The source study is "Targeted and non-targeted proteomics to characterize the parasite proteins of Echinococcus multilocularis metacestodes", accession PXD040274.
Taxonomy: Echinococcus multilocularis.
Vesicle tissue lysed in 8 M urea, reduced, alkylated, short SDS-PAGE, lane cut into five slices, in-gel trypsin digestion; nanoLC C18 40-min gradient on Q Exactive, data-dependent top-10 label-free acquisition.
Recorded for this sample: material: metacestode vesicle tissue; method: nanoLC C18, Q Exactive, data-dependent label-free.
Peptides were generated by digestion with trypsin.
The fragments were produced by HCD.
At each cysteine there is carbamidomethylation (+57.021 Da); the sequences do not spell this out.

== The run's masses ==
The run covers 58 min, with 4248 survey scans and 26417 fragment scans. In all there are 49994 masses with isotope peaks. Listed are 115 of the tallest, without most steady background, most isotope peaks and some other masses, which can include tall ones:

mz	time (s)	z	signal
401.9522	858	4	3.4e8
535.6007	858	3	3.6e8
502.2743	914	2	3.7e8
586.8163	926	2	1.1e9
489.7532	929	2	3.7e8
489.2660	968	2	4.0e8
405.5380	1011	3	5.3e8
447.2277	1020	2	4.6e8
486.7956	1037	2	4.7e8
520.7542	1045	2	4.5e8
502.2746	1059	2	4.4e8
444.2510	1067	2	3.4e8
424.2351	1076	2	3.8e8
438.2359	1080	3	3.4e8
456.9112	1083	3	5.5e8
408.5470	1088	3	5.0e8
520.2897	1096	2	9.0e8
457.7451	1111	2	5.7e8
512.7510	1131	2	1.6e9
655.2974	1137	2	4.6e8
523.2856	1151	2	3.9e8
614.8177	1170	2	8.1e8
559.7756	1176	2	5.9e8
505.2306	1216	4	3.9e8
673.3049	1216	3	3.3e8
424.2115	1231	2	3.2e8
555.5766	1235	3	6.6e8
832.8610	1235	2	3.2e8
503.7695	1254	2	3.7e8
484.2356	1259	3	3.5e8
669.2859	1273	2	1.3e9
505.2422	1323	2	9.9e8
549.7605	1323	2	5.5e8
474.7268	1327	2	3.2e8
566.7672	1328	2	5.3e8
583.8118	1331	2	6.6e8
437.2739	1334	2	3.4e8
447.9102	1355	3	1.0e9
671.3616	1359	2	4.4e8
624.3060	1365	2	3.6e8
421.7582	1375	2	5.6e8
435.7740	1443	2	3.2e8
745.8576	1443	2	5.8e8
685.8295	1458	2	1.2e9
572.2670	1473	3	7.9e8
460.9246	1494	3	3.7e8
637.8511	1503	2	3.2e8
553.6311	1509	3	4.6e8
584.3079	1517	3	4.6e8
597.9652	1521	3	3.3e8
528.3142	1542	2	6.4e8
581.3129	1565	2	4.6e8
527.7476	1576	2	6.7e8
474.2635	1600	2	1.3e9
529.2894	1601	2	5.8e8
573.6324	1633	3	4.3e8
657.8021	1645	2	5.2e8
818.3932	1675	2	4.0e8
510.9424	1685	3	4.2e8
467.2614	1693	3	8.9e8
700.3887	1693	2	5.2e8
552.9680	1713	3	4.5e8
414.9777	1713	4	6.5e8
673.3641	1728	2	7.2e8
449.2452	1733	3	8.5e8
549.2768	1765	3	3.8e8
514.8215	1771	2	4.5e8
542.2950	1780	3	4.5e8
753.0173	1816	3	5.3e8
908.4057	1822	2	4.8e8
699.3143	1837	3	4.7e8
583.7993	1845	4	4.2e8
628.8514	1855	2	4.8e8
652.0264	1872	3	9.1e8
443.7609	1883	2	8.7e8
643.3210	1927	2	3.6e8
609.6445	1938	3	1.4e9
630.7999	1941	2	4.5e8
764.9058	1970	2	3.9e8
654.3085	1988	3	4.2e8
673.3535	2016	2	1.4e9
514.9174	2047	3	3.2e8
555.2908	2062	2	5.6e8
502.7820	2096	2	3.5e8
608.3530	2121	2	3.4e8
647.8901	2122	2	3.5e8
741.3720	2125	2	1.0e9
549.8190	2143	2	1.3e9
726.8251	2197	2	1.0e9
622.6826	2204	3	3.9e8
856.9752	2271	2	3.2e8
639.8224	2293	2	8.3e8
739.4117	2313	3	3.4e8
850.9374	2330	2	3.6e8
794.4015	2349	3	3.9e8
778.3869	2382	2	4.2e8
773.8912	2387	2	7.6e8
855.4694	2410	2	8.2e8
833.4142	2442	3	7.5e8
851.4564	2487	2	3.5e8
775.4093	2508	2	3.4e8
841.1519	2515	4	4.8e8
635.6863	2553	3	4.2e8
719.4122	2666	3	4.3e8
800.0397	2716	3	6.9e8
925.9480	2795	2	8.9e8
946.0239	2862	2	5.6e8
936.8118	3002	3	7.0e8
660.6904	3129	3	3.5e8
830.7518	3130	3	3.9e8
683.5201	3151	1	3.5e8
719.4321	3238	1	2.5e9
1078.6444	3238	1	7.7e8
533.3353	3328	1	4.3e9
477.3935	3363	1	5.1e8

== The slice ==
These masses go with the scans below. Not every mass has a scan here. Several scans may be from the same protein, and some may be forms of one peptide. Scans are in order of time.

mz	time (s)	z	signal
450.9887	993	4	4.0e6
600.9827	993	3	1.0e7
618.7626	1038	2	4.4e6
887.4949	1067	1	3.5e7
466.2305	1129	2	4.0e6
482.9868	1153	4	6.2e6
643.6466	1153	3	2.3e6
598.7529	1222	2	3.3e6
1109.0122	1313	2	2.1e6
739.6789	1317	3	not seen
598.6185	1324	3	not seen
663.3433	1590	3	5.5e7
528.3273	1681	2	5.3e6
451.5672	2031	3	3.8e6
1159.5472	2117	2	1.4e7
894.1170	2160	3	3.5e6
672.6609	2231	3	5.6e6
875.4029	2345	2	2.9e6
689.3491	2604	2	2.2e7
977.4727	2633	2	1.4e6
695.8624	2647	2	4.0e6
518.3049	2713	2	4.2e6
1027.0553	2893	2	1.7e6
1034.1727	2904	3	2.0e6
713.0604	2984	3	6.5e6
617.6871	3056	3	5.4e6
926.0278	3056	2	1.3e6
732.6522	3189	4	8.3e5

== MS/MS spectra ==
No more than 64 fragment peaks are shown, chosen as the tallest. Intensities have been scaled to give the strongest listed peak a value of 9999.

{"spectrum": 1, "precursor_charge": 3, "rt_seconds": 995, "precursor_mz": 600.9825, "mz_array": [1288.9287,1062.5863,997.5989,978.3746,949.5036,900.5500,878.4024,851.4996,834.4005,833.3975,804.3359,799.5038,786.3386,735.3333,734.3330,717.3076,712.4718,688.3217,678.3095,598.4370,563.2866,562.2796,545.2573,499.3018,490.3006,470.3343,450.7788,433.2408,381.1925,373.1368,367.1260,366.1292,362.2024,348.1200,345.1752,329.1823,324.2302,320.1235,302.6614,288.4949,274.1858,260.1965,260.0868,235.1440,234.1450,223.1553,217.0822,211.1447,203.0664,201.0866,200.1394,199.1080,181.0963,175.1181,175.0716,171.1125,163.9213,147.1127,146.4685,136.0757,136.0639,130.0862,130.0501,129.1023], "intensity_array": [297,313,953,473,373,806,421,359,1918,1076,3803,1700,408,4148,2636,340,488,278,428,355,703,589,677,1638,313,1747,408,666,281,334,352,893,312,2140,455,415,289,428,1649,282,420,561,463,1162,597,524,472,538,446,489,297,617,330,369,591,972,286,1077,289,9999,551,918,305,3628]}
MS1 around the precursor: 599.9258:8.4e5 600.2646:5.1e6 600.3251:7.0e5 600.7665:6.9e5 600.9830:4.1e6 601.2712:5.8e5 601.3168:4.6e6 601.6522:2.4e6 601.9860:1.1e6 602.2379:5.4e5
Fragment annotation:
- 147.1127: y1 +K
- 260.1965: y2 +L
- 470.3343: y4 +PL
- 712.4718: y6 +NK
- 799.5038: y7 +S
- 900.5500: y8 +T
- 450.7788: y8²⁺
- 997.5989: y9 +P
- 499.3018: y9²⁺
- 200.1394: b2 +KA
- 329.1823: b3 +E
- 545.2573: b5 +SE
- 804.3359: b8 +SGD
- 129.1023: y1-H2O
- 130.0862: y1-NH3
- 490.3006: y9-H2O²⁺
- 260.0868: internal SGD
- 324.2302: internal PLL
Peptide matches: {"KAESESGDPTSNKPLLK": 0.99}
Protein: PAT complex subunit CCDC47 (EmuJ_000347200, A0A068XW11)

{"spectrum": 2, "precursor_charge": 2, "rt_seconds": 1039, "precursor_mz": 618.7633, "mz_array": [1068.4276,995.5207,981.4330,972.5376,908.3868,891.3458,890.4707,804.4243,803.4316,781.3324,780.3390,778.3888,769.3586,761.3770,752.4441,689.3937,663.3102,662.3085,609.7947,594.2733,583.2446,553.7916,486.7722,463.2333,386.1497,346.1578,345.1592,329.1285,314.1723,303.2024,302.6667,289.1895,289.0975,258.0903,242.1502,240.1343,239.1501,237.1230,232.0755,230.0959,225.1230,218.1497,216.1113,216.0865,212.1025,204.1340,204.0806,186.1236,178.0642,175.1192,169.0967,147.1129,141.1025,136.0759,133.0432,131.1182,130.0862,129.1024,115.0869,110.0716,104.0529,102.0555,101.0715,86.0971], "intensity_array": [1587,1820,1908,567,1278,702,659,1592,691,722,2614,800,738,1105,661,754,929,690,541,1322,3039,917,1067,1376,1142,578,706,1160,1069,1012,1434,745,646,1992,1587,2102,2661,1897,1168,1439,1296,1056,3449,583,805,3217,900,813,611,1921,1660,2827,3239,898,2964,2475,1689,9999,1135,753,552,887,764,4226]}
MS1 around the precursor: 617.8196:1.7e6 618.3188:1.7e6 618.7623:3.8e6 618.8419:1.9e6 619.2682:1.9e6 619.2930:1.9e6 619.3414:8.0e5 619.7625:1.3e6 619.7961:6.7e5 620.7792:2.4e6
Fragment annotation:
- 147.1129: y1 +K
- 204.1340: y2 +G
- 303.2024: y3 +V
- 463.2333: y4 +C
- 594.2733: y5 +M
- 780.3390: y7 +GE
- 1068.4276: y9 +CQ
- 583.2446: y10²⁺ +P
- 169.0967: b2 +AP
- 329.1285: b3 +C
- 129.1024: y1-H2O
- 130.0862: y1-NH3
- 186.1236: y2-H2O
- 141.1025: a2
- 386.1497: internal PCQ
- 101.0715: Imm-Q
- 102.0555: Imm-E
- 104.0529: Imm-M
- 133.0432: Imm-C(cam)
Peptide matches: {"APCQGEMCVGK": 0.99}
Protein: Uncharacterized protein (EmuJ_000127000, A0A087VZ45)

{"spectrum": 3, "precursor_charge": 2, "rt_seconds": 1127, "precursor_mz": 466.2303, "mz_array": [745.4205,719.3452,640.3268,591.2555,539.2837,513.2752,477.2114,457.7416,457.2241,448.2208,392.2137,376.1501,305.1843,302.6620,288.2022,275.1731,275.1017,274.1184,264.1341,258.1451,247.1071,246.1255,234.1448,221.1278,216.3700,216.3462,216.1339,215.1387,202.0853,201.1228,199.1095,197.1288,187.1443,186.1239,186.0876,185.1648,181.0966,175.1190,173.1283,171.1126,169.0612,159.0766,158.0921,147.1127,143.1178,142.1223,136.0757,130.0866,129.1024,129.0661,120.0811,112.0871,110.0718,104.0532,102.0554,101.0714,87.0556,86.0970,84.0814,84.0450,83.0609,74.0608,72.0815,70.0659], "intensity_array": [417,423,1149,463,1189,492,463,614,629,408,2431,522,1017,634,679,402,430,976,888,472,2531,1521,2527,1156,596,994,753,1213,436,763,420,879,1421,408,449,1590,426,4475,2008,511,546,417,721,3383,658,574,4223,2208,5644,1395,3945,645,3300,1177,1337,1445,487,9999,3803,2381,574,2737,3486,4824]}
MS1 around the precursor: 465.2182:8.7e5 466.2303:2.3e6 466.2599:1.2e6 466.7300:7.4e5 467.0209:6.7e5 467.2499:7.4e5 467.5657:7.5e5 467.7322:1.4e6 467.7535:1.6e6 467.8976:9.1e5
Fragment annotation:
- 147.1127: y1 +K
- 234.1448: y2 +S
- 305.1843: y3 +A
- 392.2137: y4 +S
- 539.2837: y5 +F
- 640.3268: y6 +T
- 129.1024: y1-H2O
- 130.0866: y1-NH3
- 216.1339: y2-H2O
- 274.1184: b2-H2O
- 275.1017: b2-NH3
- 376.1501: b3-NH3
- 101.0714: a1
- 264.1341: a2
- 457.2241: p-H2O²⁺
- 74.0608: Imm-T
- 84.0450: Imm-Q-NH3
- 84.0814: Imm-K-NH3
- 120.0811: Imm-F
- 136.0757: Imm-Y
Peptide matches: {"QYTFSASK": 0.99}
Protein: Cleft lip and palate transmembrane protein 1 (EmuJ_000456700, A0A068XYM2)

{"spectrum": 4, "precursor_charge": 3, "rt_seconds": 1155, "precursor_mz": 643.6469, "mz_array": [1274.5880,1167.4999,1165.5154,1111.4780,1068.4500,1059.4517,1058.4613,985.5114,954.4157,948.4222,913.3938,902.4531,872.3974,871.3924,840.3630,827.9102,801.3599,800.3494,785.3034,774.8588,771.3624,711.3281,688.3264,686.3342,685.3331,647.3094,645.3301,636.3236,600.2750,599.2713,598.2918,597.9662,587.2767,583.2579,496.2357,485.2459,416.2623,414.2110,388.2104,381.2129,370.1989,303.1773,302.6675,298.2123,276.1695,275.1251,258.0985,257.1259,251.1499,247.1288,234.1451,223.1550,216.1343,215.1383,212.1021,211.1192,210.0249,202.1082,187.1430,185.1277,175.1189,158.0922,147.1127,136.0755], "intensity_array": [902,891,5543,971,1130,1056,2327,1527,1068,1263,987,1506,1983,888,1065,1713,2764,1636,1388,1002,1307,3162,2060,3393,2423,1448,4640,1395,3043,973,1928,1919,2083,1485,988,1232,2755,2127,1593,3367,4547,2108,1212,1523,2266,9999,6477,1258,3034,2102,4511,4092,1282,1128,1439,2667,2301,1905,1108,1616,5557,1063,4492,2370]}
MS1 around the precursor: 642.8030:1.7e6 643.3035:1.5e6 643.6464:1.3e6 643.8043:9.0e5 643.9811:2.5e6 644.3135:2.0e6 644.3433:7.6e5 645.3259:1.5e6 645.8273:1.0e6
Fragment annotation:
- 147.1127: y1 +K
- 234.1451: y2 +S
- 381.2129: y3 +F
- 496.2357: y4 +D
- 711.3281: y7 +GSA
- 840.3630: y8 +E
- 954.4157: y9 +N
- 1068.4500: y10 +N
- 1165.5154: y11 +P
- 583.2579: y11²⁺
- 647.3094: y12²⁺ +K
- 771.3624: y14²⁺ +TF
- 827.9102: y15²⁺ +I
- 275.1251: b2 +HH
- 388.2104: b3 +I
- 636.3236: b5 +TF
- 774.8588: b14²⁺
- 216.1343: y2-H2O
- 370.1989: b3-H2O
- 247.1288: a2
Peptide matches: {"HHITFKPNNEGSADFSK": 0.99}
Protein: Proteinase inhibitor I25 cystatin (EmuJ_000849600, A0A068Y8P6)
Likely interfering peptide: ARADADAEFYR, charge 2, m/z 642.80; its peaks: y1 175.1189, b4 414.2110, b5 485.2459, b6 600.2750, y5 685.3331, b8 800.3494, y7 871.3924

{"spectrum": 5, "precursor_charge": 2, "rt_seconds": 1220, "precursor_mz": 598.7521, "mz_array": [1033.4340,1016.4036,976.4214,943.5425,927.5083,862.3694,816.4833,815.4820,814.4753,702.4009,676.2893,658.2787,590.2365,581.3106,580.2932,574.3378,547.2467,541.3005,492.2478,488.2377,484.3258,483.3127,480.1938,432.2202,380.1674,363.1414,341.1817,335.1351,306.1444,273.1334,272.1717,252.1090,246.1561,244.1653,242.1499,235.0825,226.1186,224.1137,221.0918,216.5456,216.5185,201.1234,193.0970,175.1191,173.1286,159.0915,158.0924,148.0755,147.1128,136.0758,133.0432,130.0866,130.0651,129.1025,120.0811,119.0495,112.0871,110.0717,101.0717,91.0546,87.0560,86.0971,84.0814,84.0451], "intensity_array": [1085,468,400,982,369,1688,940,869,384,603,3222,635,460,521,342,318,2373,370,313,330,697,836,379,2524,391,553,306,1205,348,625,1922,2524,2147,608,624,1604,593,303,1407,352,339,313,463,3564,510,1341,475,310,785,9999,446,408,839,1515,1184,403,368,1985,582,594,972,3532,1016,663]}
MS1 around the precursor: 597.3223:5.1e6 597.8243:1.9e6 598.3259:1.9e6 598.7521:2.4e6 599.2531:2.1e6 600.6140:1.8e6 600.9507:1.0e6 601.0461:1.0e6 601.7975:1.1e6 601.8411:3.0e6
Fragment annotation:
- 175.1191: y1 +R
- 246.1561: y2 +A
- 432.2202: y4 +GE
- 547.2467: y5 +D
- 676.2893: y6 +E
- 862.3694: y7 +W
- 976.4214: y8 +N
- 1033.4340: y9 +G
- 221.0918: b2 +YG
- 335.1351: b3 +N
- 158.0924: y1-NH3
- 658.2787: y6-H2O
- 480.1938: y8-NH3²⁺
- 1016.4036: y9-NH3
- 193.0970: a2
- 590.2365: p-NH3²⁺
- 84.0451: Imm-E-H2O
- 87.0560: Imm-N
- 112.0871: Imm-R-NH3
- 136.0758: Imm-Y
- 159.0915: Imm-W
Peptide matches: {"YGNWEDGEAR": 0.99}
Protein: Cleft lip and palate transmembrane protein 1 (EmuJ_000456700, A0A068XYM2)

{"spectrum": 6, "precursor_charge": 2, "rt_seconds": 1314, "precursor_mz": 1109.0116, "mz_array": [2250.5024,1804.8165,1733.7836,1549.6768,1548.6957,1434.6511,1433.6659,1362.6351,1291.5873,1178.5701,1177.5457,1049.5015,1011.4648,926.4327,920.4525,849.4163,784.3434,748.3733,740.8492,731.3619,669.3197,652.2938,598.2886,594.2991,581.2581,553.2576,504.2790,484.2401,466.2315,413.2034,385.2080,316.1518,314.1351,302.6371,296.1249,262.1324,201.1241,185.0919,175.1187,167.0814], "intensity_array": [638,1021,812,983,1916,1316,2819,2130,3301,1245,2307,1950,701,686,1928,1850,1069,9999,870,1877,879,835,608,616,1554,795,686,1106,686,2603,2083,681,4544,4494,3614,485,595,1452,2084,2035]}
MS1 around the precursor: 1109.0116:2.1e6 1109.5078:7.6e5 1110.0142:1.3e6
Fragment annotation:
- 175.1187: y1 +R
- 594.2991: y5
- 748.3733: y7 +PG
- 849.4163: y8 +T
- 920.4525: y9 +A
- 1049.5015: y10 +E
- 1177.5457: y12 +GA
- 1291.5873: y13 +N
- 1362.6351: y14 +A
- 1433.6659: y15 +A
- 1548.6957: y16 +D
- 1733.7836: y18 +NA
- 1804.8165: y19 +A
- 185.0919: b2 +PS
- 314.1351: b3 +E
- 413.2034: b4 +V
- 484.2401: b5 +A
- 598.2886: b6 +N
- 669.3197: b7 +A
- 784.3434: b8 +D
- 926.4327: b10 +AA
- 167.0814: b2-H2O
- 296.1249: b3-H2O
- 466.2315: b5-H2O
- 581.2581: b6-NH3
- 652.2938: b7-NH3
- 1549.6768: b17-NH3
- 385.2080: a4
- 316.1518: internal SEV
Peptide matches: {"PSEVANADAANGAEATPGGAQYR": 0.99}
Protein: Cleft lip and palate transmembrane protein 1 (EmuJ_000456700, A0A068XYM2)

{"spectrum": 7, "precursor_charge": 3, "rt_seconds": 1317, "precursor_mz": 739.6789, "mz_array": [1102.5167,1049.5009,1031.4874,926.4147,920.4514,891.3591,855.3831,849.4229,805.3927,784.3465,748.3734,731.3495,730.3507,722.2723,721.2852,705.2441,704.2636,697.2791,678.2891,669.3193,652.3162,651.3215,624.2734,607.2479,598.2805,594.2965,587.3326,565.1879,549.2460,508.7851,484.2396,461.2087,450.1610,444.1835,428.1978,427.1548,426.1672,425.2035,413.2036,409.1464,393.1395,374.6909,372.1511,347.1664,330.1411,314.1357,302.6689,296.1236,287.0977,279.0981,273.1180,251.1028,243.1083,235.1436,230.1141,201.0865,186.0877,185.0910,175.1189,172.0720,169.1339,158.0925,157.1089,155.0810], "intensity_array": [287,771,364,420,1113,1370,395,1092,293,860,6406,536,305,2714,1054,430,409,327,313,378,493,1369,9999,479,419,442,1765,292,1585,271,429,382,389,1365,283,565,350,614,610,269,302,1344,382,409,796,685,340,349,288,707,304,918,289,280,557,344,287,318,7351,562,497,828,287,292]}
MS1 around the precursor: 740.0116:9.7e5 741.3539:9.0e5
The same neutral mass as scan 6, in a different charge state and at about the same time. Shared peaks include scan 6's b8, b10, y1, y5, y7, y8, y9 and y10.
Fragment annotation:
- 175.1189: y1 +R
- 594.2965: y5
- 651.3215: y6 +G
- 748.3734: y7 +P
- 374.6909: y7²⁺
- 849.4229: y8 +T
- 920.4514: y9 +A
- 1049.5009: y10 +E
- 185.0910: b2 +PS
- 314.1357: b3 +E
- 413.2036: b4 +V
- 484.2396: b5 +A
- 598.2805: b6 +N
- 669.3193: b7 +A
- 784.3465: b8 +D
- 855.3831: b9 +A
- 926.4147: b10 +A
- 157.1089: y1-H2O
- 158.0925: y1-NH3
- 731.3495: y7-NH3
- 1031.4874: y10-H2O
- 1102.5167: y11-H2O
- 296.1236: b3-H2O
- 155.0810: internal PG
- 172.0720: internal NG
- 186.0877: internal AN
- 201.0865: internal AE
- 243.1083: internal ANG
- 372.1511: internal ANAD
Peptide matches: {"PSEVANADAANGAEATPGGAQYR": 0.99}
Protein: Cleft lip and palate transmembrane protein 1 (EmuJ_000456700, A0A068XYM2)

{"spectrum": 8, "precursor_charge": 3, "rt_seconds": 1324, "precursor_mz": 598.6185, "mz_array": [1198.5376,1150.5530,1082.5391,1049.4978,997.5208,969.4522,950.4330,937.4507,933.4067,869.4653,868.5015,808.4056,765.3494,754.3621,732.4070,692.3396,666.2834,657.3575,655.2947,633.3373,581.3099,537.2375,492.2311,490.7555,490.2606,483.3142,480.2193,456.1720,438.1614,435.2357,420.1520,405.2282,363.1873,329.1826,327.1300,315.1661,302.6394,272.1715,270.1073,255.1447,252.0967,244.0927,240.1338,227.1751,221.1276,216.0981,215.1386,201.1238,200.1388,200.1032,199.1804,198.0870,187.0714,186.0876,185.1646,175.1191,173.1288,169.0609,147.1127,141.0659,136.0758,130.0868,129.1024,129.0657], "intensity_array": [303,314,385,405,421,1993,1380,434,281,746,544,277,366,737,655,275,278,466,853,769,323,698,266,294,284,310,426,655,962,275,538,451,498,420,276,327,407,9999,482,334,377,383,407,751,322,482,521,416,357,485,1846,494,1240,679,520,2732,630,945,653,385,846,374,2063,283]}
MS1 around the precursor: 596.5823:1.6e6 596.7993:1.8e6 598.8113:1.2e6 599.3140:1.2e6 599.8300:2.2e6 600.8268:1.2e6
Fragment annotation:
- 175.1191: y1 +R
- 272.1715: y2 +P
- 808.4056: y7
- 937.4507: y8 +E
- 187.0714: b2 +EG
- 244.0927: b3 +G
- 255.1447: y2-NH3
- 169.0609: b2-H2O
- 456.1720: b5-H2O
- 216.0981: a3
- 480.2193: internal HNLD
Peptide matches: {"EGGETVGQVEGHNLDPR": 0.90}
Protein: Vacuolar protein sorting-associated protein 52 homolog (EmuJ_000708600, A0A068YB63)

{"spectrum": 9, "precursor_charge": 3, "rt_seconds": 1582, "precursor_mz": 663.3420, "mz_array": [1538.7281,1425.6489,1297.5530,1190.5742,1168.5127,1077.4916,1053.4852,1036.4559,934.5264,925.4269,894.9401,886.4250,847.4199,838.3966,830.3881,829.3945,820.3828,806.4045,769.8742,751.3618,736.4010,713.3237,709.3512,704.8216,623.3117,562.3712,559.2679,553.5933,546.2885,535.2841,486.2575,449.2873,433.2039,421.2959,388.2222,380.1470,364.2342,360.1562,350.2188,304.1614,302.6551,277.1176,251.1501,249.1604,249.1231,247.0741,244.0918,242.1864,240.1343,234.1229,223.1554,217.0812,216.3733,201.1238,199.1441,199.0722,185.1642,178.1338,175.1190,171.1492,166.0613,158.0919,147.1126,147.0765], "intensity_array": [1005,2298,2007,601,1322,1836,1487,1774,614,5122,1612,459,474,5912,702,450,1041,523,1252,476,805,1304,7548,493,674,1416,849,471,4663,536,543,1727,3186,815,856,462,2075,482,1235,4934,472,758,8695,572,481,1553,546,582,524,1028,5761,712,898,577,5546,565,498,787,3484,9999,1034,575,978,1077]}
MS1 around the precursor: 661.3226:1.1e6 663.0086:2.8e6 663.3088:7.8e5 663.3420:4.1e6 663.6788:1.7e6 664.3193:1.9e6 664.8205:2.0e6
Fragment annotation: nothing assigned
Peptide matches: unknown

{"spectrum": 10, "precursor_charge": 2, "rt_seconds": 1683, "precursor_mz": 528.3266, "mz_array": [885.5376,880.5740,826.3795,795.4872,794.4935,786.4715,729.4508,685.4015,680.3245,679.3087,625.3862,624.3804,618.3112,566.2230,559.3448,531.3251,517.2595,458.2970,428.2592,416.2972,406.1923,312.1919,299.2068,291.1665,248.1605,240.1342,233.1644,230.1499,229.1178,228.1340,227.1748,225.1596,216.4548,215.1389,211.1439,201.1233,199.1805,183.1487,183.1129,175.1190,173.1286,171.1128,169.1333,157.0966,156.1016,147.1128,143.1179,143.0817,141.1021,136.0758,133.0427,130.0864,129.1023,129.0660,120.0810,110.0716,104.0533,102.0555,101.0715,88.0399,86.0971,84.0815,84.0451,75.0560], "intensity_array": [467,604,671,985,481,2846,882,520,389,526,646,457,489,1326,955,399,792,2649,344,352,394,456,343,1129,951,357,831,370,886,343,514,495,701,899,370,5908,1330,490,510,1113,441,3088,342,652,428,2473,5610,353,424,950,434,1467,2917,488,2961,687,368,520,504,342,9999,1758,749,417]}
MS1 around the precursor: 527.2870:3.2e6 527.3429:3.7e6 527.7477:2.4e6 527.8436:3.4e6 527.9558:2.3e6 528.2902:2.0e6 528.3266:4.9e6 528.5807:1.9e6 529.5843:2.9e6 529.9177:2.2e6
Fragment annotation:
- 147.1128: y1 +K
- 248.1605: y2 +T
- 458.2970: y4 +PI
- 559.3448: y5 +T
- 729.4508: y7 +GI
- 786.4715: y8 +G
- 885.5376: y9 +V
- 171.1128: b2 +GI
- 129.1023: y1-H2O
- 130.0864: y1-NH3
- 230.1499: y2-H2O
- 143.1179: a2
- 157.0966: internal VG
- 183.1487: internal PI-CO
- 211.1439: internal PI
- 215.1389: internal IT
- 228.1340: internal GGI
- 312.1919: internal ITP
- 84.0815: Imm-K-NH3
- 86.0971: Imm-L/I
Peptide matches: {"GIVGGITPITK": 0.99}
Protein: Proteinase inhibitor I25 cystatin (EmuJ_000849600, A0A068Y8P6)

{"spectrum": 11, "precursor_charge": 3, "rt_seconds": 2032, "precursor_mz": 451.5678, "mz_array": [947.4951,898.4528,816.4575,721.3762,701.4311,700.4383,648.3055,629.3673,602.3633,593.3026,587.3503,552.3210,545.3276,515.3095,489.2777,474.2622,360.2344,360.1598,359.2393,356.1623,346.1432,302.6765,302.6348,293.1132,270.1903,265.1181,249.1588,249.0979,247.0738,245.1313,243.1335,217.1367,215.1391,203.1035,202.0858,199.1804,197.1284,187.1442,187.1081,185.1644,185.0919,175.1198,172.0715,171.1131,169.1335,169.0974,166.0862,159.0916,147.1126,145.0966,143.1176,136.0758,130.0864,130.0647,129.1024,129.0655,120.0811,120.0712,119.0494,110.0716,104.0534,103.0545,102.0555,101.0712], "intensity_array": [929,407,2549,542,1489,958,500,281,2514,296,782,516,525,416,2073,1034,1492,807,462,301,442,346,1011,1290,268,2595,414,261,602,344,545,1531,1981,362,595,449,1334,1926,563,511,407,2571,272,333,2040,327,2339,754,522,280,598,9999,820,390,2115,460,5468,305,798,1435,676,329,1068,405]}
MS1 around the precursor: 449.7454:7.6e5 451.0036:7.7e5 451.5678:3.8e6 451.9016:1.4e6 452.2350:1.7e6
Fragment annotation:
- 175.1198: y1 +R
- 360.2344: y3 +GK
- 489.2777: y4 +E
- 602.3633: y5 +I
- 701.4311: y6 +V
- 816.4575: y7 +D
- 947.4951: y8 +M
- 293.1132: b2 +YE
- 265.1181: a2
- 346.1432: internal MDV
- 360.1598: internal LMD
- 102.0555: Imm-E
- 104.0534: Imm-M
- 136.0758: Imm-Y
Peptide matches: {"YELMDVIEGKR": 0.99}
Protein: Proteinase inhibitor I25 cystatin (EmuJ_000849600, A0A068Y8P6)

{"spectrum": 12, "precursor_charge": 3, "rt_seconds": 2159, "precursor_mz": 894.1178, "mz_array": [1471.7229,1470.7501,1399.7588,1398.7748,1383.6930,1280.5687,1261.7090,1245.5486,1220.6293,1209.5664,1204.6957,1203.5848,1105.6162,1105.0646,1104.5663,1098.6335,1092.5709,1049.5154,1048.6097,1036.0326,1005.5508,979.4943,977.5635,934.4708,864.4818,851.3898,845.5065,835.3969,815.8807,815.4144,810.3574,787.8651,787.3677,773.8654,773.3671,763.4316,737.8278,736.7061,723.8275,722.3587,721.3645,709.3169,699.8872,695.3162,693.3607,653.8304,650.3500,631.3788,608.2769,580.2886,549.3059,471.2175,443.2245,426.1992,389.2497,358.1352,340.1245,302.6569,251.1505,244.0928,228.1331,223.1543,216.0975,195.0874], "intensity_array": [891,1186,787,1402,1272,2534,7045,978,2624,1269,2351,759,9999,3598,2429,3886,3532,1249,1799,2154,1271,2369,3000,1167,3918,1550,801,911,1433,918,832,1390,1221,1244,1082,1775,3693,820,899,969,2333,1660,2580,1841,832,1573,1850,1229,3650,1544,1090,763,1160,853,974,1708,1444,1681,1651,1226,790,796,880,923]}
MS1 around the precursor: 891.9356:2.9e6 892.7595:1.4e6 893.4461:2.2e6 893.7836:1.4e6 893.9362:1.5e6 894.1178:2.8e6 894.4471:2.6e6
Fragment annotation: nothing assigned
Peptide matches: unknown

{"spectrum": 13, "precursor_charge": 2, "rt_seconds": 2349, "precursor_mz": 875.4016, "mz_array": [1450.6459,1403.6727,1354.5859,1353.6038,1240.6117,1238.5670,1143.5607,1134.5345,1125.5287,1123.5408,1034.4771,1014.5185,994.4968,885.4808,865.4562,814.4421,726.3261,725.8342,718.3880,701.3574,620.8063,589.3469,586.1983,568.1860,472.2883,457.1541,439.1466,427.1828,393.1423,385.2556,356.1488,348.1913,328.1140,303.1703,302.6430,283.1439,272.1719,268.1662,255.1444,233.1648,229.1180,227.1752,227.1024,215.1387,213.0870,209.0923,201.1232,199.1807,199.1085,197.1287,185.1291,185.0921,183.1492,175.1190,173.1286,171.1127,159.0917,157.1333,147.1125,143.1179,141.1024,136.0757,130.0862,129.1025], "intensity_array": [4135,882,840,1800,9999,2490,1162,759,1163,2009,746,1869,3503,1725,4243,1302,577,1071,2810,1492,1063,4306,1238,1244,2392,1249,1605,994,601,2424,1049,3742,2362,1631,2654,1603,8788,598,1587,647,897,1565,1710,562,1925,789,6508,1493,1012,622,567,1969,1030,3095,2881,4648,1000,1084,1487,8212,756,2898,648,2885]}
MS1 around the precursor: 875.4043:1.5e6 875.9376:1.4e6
Fragment annotation:
- 175.1190: y1 +R
- 272.1719: y2 +P
- 385.2556: y3 +I
- 589.3469: y5 +GF
- 718.3880: y6 +E
- 865.4562: y7 +F
- 994.4968: y8 +E
- 1123.5408: y9 +E
- 1238.5670: y10 +D
- 1353.6038: y11 +D
- 1450.6459: y12 +P
- 725.8342: y12²⁺
- 171.1127: b2 +GI
- 255.1444: y2-NH3
- 701.3574: y6-NH3
- 143.1179: a2
- 185.0921: internal PD-CO
- 199.1085: internal EP-CO
- 209.0923: internal EP-H2O
- 213.0870: internal PD
- 227.1024: internal EP
- 328.1140: internal PDD
- 457.1541: internal EPDD
- 586.1983: internal PDDEE
Peptide matches: {"GIEPDDEEFEGFIPR": 0.99}
Protein: PAT complex subunit CCDC47 (EmuJ_000347200, A0A068XW11)

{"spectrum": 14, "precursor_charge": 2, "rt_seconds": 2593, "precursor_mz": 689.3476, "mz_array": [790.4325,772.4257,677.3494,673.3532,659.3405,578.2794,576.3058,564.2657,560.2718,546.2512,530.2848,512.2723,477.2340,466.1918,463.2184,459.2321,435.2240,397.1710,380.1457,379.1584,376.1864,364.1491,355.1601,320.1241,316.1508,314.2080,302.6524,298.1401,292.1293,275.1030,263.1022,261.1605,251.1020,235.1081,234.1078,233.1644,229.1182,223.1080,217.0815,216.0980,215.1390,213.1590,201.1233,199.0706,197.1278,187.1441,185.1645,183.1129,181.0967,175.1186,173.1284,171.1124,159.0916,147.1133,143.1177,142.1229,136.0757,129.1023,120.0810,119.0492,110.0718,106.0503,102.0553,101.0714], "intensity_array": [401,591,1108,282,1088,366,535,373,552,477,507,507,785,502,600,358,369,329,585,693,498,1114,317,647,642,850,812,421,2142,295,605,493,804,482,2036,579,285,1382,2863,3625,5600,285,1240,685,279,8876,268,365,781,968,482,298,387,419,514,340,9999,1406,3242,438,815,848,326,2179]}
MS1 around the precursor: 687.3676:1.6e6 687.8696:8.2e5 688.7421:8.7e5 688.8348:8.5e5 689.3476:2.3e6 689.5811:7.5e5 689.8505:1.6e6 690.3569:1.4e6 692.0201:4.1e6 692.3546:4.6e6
Fragment annotation: nothing assigned
Peptide matches: no peptide assigned

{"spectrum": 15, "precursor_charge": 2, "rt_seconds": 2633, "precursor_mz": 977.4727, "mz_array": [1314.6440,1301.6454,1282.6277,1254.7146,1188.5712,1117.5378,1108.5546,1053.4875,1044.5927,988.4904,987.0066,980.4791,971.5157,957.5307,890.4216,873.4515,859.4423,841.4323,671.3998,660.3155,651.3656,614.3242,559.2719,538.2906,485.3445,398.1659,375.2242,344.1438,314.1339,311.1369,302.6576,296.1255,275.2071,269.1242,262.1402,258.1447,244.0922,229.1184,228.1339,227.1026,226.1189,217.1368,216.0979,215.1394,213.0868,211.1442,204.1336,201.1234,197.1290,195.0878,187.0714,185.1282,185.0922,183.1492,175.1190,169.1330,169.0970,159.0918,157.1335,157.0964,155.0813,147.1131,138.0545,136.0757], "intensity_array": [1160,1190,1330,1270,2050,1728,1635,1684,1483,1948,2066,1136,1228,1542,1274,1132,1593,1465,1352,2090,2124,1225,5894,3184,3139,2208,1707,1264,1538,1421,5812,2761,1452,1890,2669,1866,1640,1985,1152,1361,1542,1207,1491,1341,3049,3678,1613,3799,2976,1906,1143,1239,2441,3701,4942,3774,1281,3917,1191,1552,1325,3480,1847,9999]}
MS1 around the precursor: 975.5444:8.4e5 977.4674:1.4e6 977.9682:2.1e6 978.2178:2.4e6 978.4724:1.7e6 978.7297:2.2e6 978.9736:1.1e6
Fragment annotation:
- 147.1131: y1 +K
- 262.1402: y2 +D
- 375.2242: y3 +L
- 538.2906: y4 +Y
- 651.3656: y5 +L
- 229.1184: b2 +VE
- 344.1438: b3 +D
- 201.1234: a2
- 136.0757: Imm-Y
Peptide matches: {"VEDPSGSMQQMLLYLDK": 0.90}
Protein: Tegumental protein (A0A087VXJ4)

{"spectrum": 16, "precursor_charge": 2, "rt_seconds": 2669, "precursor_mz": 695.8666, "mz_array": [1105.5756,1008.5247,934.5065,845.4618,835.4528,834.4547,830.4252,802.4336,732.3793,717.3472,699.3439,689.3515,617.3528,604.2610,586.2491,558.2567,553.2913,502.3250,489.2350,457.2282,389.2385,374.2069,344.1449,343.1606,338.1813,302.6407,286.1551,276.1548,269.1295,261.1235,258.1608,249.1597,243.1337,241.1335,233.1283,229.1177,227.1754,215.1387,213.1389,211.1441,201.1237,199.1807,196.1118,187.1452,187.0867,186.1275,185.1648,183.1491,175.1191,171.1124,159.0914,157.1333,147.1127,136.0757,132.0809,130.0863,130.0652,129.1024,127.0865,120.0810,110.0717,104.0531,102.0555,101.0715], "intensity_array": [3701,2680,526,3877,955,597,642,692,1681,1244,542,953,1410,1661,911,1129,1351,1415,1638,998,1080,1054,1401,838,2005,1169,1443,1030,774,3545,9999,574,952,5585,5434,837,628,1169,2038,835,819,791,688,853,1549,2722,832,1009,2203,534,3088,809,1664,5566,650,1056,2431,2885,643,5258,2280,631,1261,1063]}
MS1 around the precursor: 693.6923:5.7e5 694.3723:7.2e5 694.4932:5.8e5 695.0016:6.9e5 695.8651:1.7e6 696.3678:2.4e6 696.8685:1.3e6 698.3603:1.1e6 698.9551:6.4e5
Fragment annotation:
- 147.1127: y1 +K
- 276.1548: y2 +E
- 389.2385: y3 +L
- 502.3250: y4 +L
- 617.3528: y5 +D
- 732.3793: y6 +D
- 845.4618: y7 +L
- 1008.5247: y8 +Y
- 1105.5756: y9 +P
- 553.2913: y9²⁺
- 286.1551: b2 +WV
- 129.1024: y1-H2O
- 130.0863: y1-NH3
- 258.1608: a2
- 344.1449: internal LDD
- 374.2069: internal PYL
- 457.2282: internal LDDL
- 489.2350: internal PYLD
- 604.2610: internal PYLDD
- 717.3472: internal PYLDDL
- 102.0555: Imm-E
- 136.0757: Imm-Y
- 159.0914: Imm-W
Peptide matches: {"WVPYLDDLLEK": 0.99}
Protein: Syntaxin binding protein 1 (EmuJ_001188600, A0A068Y0N9)

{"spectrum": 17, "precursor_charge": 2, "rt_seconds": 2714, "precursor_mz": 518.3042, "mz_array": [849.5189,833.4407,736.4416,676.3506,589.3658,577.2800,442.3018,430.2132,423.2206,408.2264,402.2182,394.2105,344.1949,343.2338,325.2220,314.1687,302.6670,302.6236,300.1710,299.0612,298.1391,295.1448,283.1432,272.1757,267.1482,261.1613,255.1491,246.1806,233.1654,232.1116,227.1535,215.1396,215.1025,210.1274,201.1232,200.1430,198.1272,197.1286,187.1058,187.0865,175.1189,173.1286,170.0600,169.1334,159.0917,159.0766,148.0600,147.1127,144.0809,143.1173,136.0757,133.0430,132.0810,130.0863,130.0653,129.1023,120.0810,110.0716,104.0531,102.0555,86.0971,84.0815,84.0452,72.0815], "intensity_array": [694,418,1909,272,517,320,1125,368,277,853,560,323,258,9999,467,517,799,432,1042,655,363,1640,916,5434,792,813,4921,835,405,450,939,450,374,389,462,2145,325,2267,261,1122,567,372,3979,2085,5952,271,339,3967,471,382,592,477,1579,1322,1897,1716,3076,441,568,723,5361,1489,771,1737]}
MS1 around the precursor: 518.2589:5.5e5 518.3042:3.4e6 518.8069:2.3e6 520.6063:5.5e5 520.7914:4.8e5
Fragment annotation:
- 147.1127: y1 +K
- 246.1806: y2 +V
- 343.2338: y3 +P
- 442.3018: y4 +V
- 589.3658: y5 +F
- 736.4416: y6 +F
- 849.5189: y7 +L
- 300.1710: b2 +WL
- 129.1023: y1-H2O
- 130.0863: y1-NH3
- 325.2220: y3-H2O
- 272.1757: a2
- 169.1334: internal VP-CO
- 197.1286: internal VP
- 233.1654: internal LF-CO
- 261.1613: internal LF
- 267.1482: internal FF-CO
- 295.1448: internal FF
- 344.1949: internal FVP
- 394.2105: internal FFV
- 408.2264: internal LFF
- 72.0815: Imm-V
- 84.0815: Imm-K-NH3
- 86.0971: Imm-L/I
- 120.0810: Imm-F
- 159.0917: Imm-W
Peptide matches: {"WLFFVPVK": 0.99}
Protein: Phosphatidate cytidylyltransferase (EmuJ_001128500, A0A068YNF3)

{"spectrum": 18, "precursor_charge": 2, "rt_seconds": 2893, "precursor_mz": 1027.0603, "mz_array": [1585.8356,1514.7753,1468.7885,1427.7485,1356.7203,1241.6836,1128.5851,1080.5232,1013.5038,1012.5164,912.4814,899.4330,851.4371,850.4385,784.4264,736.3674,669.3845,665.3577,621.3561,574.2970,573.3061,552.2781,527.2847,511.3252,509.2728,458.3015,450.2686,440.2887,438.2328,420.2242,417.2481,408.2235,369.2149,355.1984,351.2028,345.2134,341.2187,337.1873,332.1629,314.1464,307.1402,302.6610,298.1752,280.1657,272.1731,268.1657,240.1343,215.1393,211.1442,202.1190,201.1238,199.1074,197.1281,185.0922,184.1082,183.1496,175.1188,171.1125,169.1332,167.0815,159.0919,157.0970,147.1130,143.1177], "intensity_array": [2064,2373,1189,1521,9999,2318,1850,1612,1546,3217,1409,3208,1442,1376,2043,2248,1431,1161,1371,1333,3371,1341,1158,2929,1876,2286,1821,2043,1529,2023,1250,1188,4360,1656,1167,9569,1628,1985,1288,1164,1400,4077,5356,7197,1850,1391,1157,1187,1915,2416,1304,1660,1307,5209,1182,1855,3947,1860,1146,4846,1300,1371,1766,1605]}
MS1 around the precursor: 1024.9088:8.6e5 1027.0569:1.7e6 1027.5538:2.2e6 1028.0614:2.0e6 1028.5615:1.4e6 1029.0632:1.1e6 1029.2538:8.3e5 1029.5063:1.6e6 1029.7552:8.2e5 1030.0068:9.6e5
Fragment annotation:
- 147.1130: y1 +K
- 345.2134: y3 +PT
- 458.3015: y4 +L
- 621.3561: y5 +Y
- 784.4264: y6 +Y
- 912.4814: y7 +Q
- 1356.7203: y11
- 1427.7485: y12 +A
- 1514.7753: y13 +S
- 1585.8356: y14 +A
- 171.1125: b2 +GL
- 268.1657: b3 +P
- 355.1984: b4 +S
- 440.2887: y4-H2O
- 337.1873: b4-H2O
- 450.2686: b5-H2O
- 143.1177: a2
- 280.1657: internal LPS-H2O
- 298.1752: internal LPS
- 332.1629: internal PSF
- 369.2149: internal PSLA
- 527.2847: internal PSLASA
- 552.2781: internal FIQY
- 573.3061: internal PSFIQ
- 736.3674: internal PSFIQY
Peptide matches: {"GLPSLASAPSFIQYYLPTK": 0.90}
Protein: Syntaxin binding protein 1 (EmuJ_001188600, A0A068Y0N9)

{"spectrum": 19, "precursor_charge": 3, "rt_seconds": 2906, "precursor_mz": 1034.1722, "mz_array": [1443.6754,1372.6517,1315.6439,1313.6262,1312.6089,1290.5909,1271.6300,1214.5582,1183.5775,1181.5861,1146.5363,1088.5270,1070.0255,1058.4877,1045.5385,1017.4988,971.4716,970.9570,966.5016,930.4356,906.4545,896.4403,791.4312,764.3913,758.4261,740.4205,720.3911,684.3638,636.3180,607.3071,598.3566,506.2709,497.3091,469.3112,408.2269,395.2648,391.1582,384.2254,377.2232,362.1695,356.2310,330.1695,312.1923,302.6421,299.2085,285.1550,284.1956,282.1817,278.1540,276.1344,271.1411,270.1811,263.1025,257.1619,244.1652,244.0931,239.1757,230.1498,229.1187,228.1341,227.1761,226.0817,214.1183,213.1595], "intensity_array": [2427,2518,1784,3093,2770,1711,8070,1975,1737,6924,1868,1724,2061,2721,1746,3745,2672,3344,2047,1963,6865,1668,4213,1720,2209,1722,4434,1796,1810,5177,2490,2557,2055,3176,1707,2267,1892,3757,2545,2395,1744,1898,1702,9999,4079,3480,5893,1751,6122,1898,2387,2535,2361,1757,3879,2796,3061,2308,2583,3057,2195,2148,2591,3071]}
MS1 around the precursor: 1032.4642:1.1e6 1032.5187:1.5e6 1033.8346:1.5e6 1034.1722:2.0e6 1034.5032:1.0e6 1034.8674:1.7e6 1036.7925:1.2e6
Fragment annotation:
- 278.1540: y2 +MK
- 377.2232: y3 +V
- 506.2709: y4 +E
- 607.3071: y5 +T
- 720.3911: y6 +L
- 791.4312: y7 +A
- 906.4545: y8 +D
- 1181.5861: y10 +FQ
- 1312.6089: y11 +M
- 1443.6754: y12 +M
- 270.1811: b3 +GIV
- 384.2254: b5 +GG
- 497.3091: b6 +I
- 598.3566: b7 +T
- 1017.4988: y9-NH3
- 1088.5270: b20-NH3²⁺
- 356.2310: a5
- 469.3112: a6
- 214.1183: internal VGG
- 228.1341: internal GGI
- 312.1923: internal ITP
- 391.1582: internal FQD
Peptide matches: {"GIVGGITPITKEDMNEMMFQDALTEVMK with an M+2 precursor": 0.90, "GIVGGITPITKEDMN(deam)EMMFQDALTEVMK with an M+1 precursor": 0.05}
A deamidated peptide is hard to tell from a heavier isotope of the unmodified one.
Protein: Proteinase inhibitor I25 cystatin (EmuJ_000849600, A0A068Y8P6)

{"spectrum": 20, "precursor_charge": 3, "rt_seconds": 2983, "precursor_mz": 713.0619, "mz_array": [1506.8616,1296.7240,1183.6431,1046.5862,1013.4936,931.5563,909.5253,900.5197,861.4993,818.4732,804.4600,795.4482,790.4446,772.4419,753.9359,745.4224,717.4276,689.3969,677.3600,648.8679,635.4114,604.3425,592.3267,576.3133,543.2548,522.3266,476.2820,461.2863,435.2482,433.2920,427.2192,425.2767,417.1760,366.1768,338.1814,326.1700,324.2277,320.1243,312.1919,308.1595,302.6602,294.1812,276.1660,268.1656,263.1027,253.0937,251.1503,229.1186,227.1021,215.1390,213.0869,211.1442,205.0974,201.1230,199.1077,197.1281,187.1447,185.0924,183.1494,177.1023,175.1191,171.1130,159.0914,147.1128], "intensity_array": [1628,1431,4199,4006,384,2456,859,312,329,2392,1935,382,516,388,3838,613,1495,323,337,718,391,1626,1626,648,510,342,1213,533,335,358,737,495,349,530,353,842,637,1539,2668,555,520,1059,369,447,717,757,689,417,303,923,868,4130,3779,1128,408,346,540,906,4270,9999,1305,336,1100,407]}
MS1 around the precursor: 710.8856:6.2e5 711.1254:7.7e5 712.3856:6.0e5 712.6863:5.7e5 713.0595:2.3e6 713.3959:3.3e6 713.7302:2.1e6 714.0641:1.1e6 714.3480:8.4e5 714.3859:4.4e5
Fragment annotation:
- 175.1191: y1 +R
- 276.1660: y2 +T
- 476.2820: y4 +SL
- 604.3425: y5 +Q
- 717.4276: y6 +L
- 818.4732: y7 +T
- 931.5563: y8 +L
- 1046.5862: y9 +D
- 1183.6431: y10 +H
- 592.3267: y10²⁺
- 1296.7240: y11 +L
- 648.8679: y11²⁺
- 1506.8616: y13 +PL
- 753.9359: y13²⁺
- 804.4600: y14²⁺ +T
- 909.5253: y16²⁺ +PL
- 205.0974: b2 +GF
- 320.1243: b3 +D
- 417.1760: b4 +P
- 745.4224: y13-NH3²⁺
- 795.4482: y14-H2O²⁺
- 900.5197: y16-H2O²⁺
- 177.1023: a2
- 171.1130: internal TP-CO
- 183.1494: internal PL-CO
- 185.0924: internal DP-CO
- 187.1447: internal LT-CO
- 197.1281: internal LT-H2O
- 199.1077: internal TP
- 201.1230: internal SL
- 211.1442: internal PL
- 213.0869: internal DP
- 215.1390: internal LT
- 229.1186: internal DL
- 251.1503: internal LH
- 253.0937: internal HD
- 263.1027: internal FD
- 294.1812: internal PLT-H2O
- 312.1919: internal PLT
- 324.2277: internal PLL
- 326.1700: internal DPL
- 366.1768: internal LHD
- 425.2767: internal LTPL
- 427.2192: internal DPLT
- 461.2863: internal PLLH
- 522.3266: internal PLTPL
- 576.3133: internal PLLHD
- 635.4114: internal PLTPLL
- 689.3969: internal PLLHDL
Peptide matches: {"GFDPLTPLLHDLTLQSLTR": 0.99}
Protein: Syntaxin binding protein 1 (EmuJ_001188600, A0A068Y0N9)

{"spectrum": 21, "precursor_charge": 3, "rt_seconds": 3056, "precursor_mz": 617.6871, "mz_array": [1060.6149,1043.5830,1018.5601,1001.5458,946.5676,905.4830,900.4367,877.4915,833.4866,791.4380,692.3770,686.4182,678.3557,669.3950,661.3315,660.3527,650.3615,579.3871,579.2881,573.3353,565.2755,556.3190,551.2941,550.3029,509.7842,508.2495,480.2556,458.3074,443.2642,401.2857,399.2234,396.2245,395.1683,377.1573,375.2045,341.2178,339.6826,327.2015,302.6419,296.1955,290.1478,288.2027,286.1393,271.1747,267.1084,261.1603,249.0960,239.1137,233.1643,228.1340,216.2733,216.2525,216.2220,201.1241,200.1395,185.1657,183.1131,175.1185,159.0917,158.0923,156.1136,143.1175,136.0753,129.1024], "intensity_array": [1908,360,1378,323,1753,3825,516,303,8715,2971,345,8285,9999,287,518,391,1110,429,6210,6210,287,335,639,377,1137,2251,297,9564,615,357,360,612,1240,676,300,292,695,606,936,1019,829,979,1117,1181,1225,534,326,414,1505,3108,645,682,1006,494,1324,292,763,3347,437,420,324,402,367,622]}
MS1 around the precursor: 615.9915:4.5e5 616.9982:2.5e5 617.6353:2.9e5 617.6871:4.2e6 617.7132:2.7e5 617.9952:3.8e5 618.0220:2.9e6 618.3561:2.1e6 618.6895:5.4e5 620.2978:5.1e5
Fragment annotation:
- 175.1185: y1 +R
- 288.2027: y2 +L
- 401.2857: y3 +L
- 458.3074: y4 +G
- 573.3353: y5 +D
- 686.4182: y6 +L
- 833.4866: y7 +F
- 946.5676: y8 +L
- 1060.6149: y9 +N
- 267.1084: b2 +HE
- 395.1683: b3 +Q
- 508.2495: b4 +L
- 579.2881: b5 +A
- 290.1478: b5²⁺
- 678.3557: b6 +V
- 339.6826: b6²⁺
- 791.4380: b7 +L
- 396.2245: b7²⁺
- 905.4830: b8 +N
- 1018.5601: b9 +L
- 509.7842: b9²⁺
- 158.0923: y1-NH3
- 271.1747: y2-NH3
- 669.3950: y6-NH3
- 1043.5830: y9-NH3
- 249.0960: b2-H2O
- 377.1573: b3-H2O
- 661.3315: b6-NH3
- 1001.5458: b9-NH3
- 239.1137: a2
- 480.2556: a4
- 551.2941: a5
- 650.3615: a6
- 877.4915: a8
- 200.1395: internal LN-CO
- 228.1340: internal LN
- 233.1643: internal LF-CO
- 261.1603: internal LF
- 286.1393: internal LDG
- 327.2015: internal VLN
- 341.2178: internal LNL
- 375.2045: internal NLF
- 399.2234: internal LDGL
Peptide matches: {"HEQLAVLNLFLDGLLR": 0.99}
Protein: Phosphatidate cytidylyltransferase (EmuJ_001128500, A0A068YNF3)

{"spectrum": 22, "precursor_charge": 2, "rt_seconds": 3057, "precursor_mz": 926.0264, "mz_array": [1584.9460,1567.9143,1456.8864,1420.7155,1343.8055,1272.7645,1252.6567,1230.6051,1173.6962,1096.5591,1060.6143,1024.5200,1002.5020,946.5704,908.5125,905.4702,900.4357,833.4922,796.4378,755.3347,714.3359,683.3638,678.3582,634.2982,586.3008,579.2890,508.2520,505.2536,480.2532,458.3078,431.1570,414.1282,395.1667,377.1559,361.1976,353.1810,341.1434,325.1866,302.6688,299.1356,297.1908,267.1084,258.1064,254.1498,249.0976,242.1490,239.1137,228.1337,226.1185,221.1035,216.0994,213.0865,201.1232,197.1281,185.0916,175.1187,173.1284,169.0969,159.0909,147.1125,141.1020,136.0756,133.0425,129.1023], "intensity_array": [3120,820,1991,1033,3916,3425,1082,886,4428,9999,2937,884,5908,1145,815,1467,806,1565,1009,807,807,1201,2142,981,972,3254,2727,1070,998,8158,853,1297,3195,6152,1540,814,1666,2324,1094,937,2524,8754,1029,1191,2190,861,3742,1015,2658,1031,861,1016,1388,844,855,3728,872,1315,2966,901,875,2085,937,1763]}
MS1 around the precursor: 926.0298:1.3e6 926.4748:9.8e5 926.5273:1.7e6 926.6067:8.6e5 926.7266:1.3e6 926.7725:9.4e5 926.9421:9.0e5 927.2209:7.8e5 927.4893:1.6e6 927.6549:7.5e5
Same neutral mass as scan 21, in a different charge state and at about the same time. Recurring here: scan 21's b4, b5, b6, y1, y4, y7, y8 and y9.
Fragment annotation:
- 175.1187: y1 +R
- 458.3078: y4 +GLL
- 833.4922: y7 +FLD
- 946.5704: y8 +L
- 1060.6143: y9 +N
- 1173.6962: y10 +L
- 1272.7645: y11 +V
- 1343.8055: y12 +A
- 1456.8864: y13 +L
- 1584.9460: y14 +Q
- 267.1084: b2 +HE
- 395.1667: b3 +Q
- 508.2520: b4 +L
- 579.2890: b5 +A
- 678.3582: b6 +V
- 1567.9143: y14-NH3
- 249.0976: b2-H2O
- 377.1559: b3-H2O
- 239.1137: a2
- 480.2532: a4
- 228.1337: internal LN
- 242.1490: internal QL
- 258.1064: internal EQ
Peptide matches: {"HEQLAVLNLFLDGLLR": 0.99}
Protein: Phosphatidate cytidylyltransferase (EmuJ_001128500, A0A068YNF3)
Likely interfering peptide: WEDPAGVPVSVFMFGGR, charge 2, m/z 925.95; its peaks: b3 431.1570, y6 714.3359, b7 755.3347, y8 900.4357, y10 1096.5591, y12 1252.6567

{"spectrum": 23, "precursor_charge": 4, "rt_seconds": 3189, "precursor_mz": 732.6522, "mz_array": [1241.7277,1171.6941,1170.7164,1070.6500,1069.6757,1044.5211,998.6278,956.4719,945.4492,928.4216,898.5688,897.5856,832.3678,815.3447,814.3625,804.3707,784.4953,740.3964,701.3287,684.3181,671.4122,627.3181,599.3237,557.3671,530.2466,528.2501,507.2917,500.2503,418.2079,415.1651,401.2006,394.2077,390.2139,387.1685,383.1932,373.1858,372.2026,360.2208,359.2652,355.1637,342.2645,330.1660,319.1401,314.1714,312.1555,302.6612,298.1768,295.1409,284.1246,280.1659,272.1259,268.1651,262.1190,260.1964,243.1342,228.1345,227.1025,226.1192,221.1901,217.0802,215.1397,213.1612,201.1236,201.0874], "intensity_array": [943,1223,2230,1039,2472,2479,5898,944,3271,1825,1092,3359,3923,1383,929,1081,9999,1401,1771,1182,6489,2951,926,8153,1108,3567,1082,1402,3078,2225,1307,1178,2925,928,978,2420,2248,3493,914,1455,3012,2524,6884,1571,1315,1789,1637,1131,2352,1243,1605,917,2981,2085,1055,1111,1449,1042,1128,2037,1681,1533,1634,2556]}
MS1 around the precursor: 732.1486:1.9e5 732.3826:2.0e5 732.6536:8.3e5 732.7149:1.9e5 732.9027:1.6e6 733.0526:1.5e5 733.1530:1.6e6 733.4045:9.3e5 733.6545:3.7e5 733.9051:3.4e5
Fragment annotation:
- 260.1964: y2 +LK
- 359.2652: y3 +V
- 557.3671: y5 +PT
- 671.4122: y6 +N
- 784.4953: y7 +L
- 897.5856: y8 +I
- 998.6278: y9 +T
- 1069.6757: y10 +A
- 1170.7164: y11 +T
- 1241.7277: y12 +A
- 262.1190: b2 +FN
- 319.1401: b3 +G
- 418.2079: b4 +V
- 701.3287: b7 +PEG
- 832.3678: b8 +M
- 945.4492: b9 +I
- 1044.5211: b10 +V
- 814.3625: b8-H2O
- 815.3447: b8-NH3
- 928.4216: b9-NH3
- 390.2139: a4
- 804.3707: a8
- 201.0874: internal AE
- 201.1236: internal LS
- 213.1612: internal IV
- 215.1397: internal TI
- 217.0802: internal SE
- 227.1025: internal PE
- 228.1345: internal LN
- 243.1342: internal EI
- 272.1259: internal AEA
- 280.1659: internal PTV-H2O
- 284.1246: internal PEG
- 298.1768: internal PTV
- 312.1555: internal LSE-H2O
- 314.1714: internal EIA
- 330.1660: internal LSE
- 383.1932: internal GVPE
- 415.1651: internal PEGM
- 528.2501: internal PEGMI
- 627.3181: internal PEGMIV
Peptide matches: {"FNGVPEGMIVLSEIAEATATILNPTVLK": 0.99}
Protein: PAT complex subunit CCDC47 (EmuJ_000347200, A0A068XW11)

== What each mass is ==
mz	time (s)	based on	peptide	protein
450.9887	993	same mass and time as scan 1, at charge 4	KAESESGDPTSNKPLLK	PAT complex subunit CCDC47 (A0A068XW11)
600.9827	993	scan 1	KAESESGDPTSNKPLLK	PAT complex subunit CCDC47 (A0A068XW11)
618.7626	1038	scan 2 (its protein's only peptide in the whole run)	APCQGEMCVGK	Uncharacterized protein (A0A087VZ45) (rests on one peptide)
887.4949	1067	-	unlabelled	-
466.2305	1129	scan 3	QYTFSASK	Cleft lip and palate transmembrane protein 1 (A0A068XYM2)
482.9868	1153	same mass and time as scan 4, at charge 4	HHITFKPNNEGSADFSK	Proteinase inhibitor I25 cystatin (A0A068Y8P6)
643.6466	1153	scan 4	HHITFKPNNEGSADFSK	Proteinase inhibitor I25 cystatin (A0A068Y8P6)
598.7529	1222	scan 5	YGNWEDGEAR	Cleft lip and palate transmembrane protein 1 (A0A068XYM2)
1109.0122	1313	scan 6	PSEVANADAANGAEATPGGAQYR	Cleft lip and palate transmembrane protein 1 (A0A068XYM2)
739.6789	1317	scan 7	PSEVANADAANGAEATPGGAQYR	Cleft lip and palate transmembrane protein 1 (A0A068XYM2)
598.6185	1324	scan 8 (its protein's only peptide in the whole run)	EGGETVGQVEGHNLDPR	Vacuolar protein sorting-associated protein 52 homolog (A0A068YB63) (rests on one peptide)
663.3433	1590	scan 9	unlabelled	-
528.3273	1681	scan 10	GIVGGITPITK	Proteinase inhibitor I25 cystatin (A0A068Y8P6)
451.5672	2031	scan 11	YELMDVIEGKR	Proteinase inhibitor I25 cystatin (A0A068Y8P6)
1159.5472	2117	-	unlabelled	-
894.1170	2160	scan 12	unlabelled	-
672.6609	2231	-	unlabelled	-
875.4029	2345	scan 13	GIEPDDEEFEGFIPR	PAT complex subunit CCDC47 (A0A068XW11)
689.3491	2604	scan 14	unlabelled	-
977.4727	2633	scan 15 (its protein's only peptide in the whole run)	VEDPSGSMQQMLLYLDK	Tegumental protein (A0A087VXJ4) (rests on one peptide)
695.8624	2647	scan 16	WVPYLDDLLEK	Syntaxin binding protein 1 (A0A068Y0N9)
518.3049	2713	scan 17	WLFFVPVK	Phosphatidate cytidylyltransferase (A0A068YNF3)
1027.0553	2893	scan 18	GLPSLASAPSFIQYYLPTK	Syntaxin binding protein 1 (A0A068Y0N9)
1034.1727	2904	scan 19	GIVGGITPITKEDMNEMMFQDALTEVMK with an M+2 precursor	Proteinase inhibitor I25 cystatin (A0A068Y8P6)
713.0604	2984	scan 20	GFDPLTPLLHDLTLQSLTR	Syntaxin binding protein 1 (A0A068Y0N9)
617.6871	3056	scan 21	HEQLAVLNLFLDGLLR	Phosphatidate cytidylyltransferase (A0A068YNF3)
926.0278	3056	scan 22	HEQLAVLNLFLDGLLR	Phosphatidate cytidylyltransferase (A0A068YNF3)
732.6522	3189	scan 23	FNGVPEGMIVLSEIAEATATILNPTVLK	PAT complex subunit CCDC47 (A0A068XW11)

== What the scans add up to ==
- Scans 1, 13 and 23: 3 peptides of PAT complex subunit CCDC47 (EmuJ_000347200, A0A068XW11). These scans cover residues 81-112 and 306-333 of its 488 residues.
- Scans 3, 5, 6 and 7: 3 peptides of Cleft lip and palate transmembrane protein 1 (EmuJ_000456700, A0A068XYM2). These scans cover residues 2-24, 106-115 and 161-168 of its 668 residues.
- Scans 4, 10, 11 and 19: 4 peptides of Proteinase inhibitor I25 cystatin (EmuJ_000849600, A0A068Y8P6). These scans cover residues 33-60, 135-151 and 198-208 of its 274 residues.
- Scans 16, 18 and 20: 3 peptides of Syntaxin binding protein 1 (EmuJ_001188600, A0A068Y0N9). These scans cover residues 165-183, 439-457 and 474-484 of its 705 residues.
- Scans 17, 21 and 22: 2 peptides of Phosphatidate cytidylyltransferase (EmuJ_001128500, A0A068YNF3). These scans cover residues 342-349 and 440-455 of its 480 residues.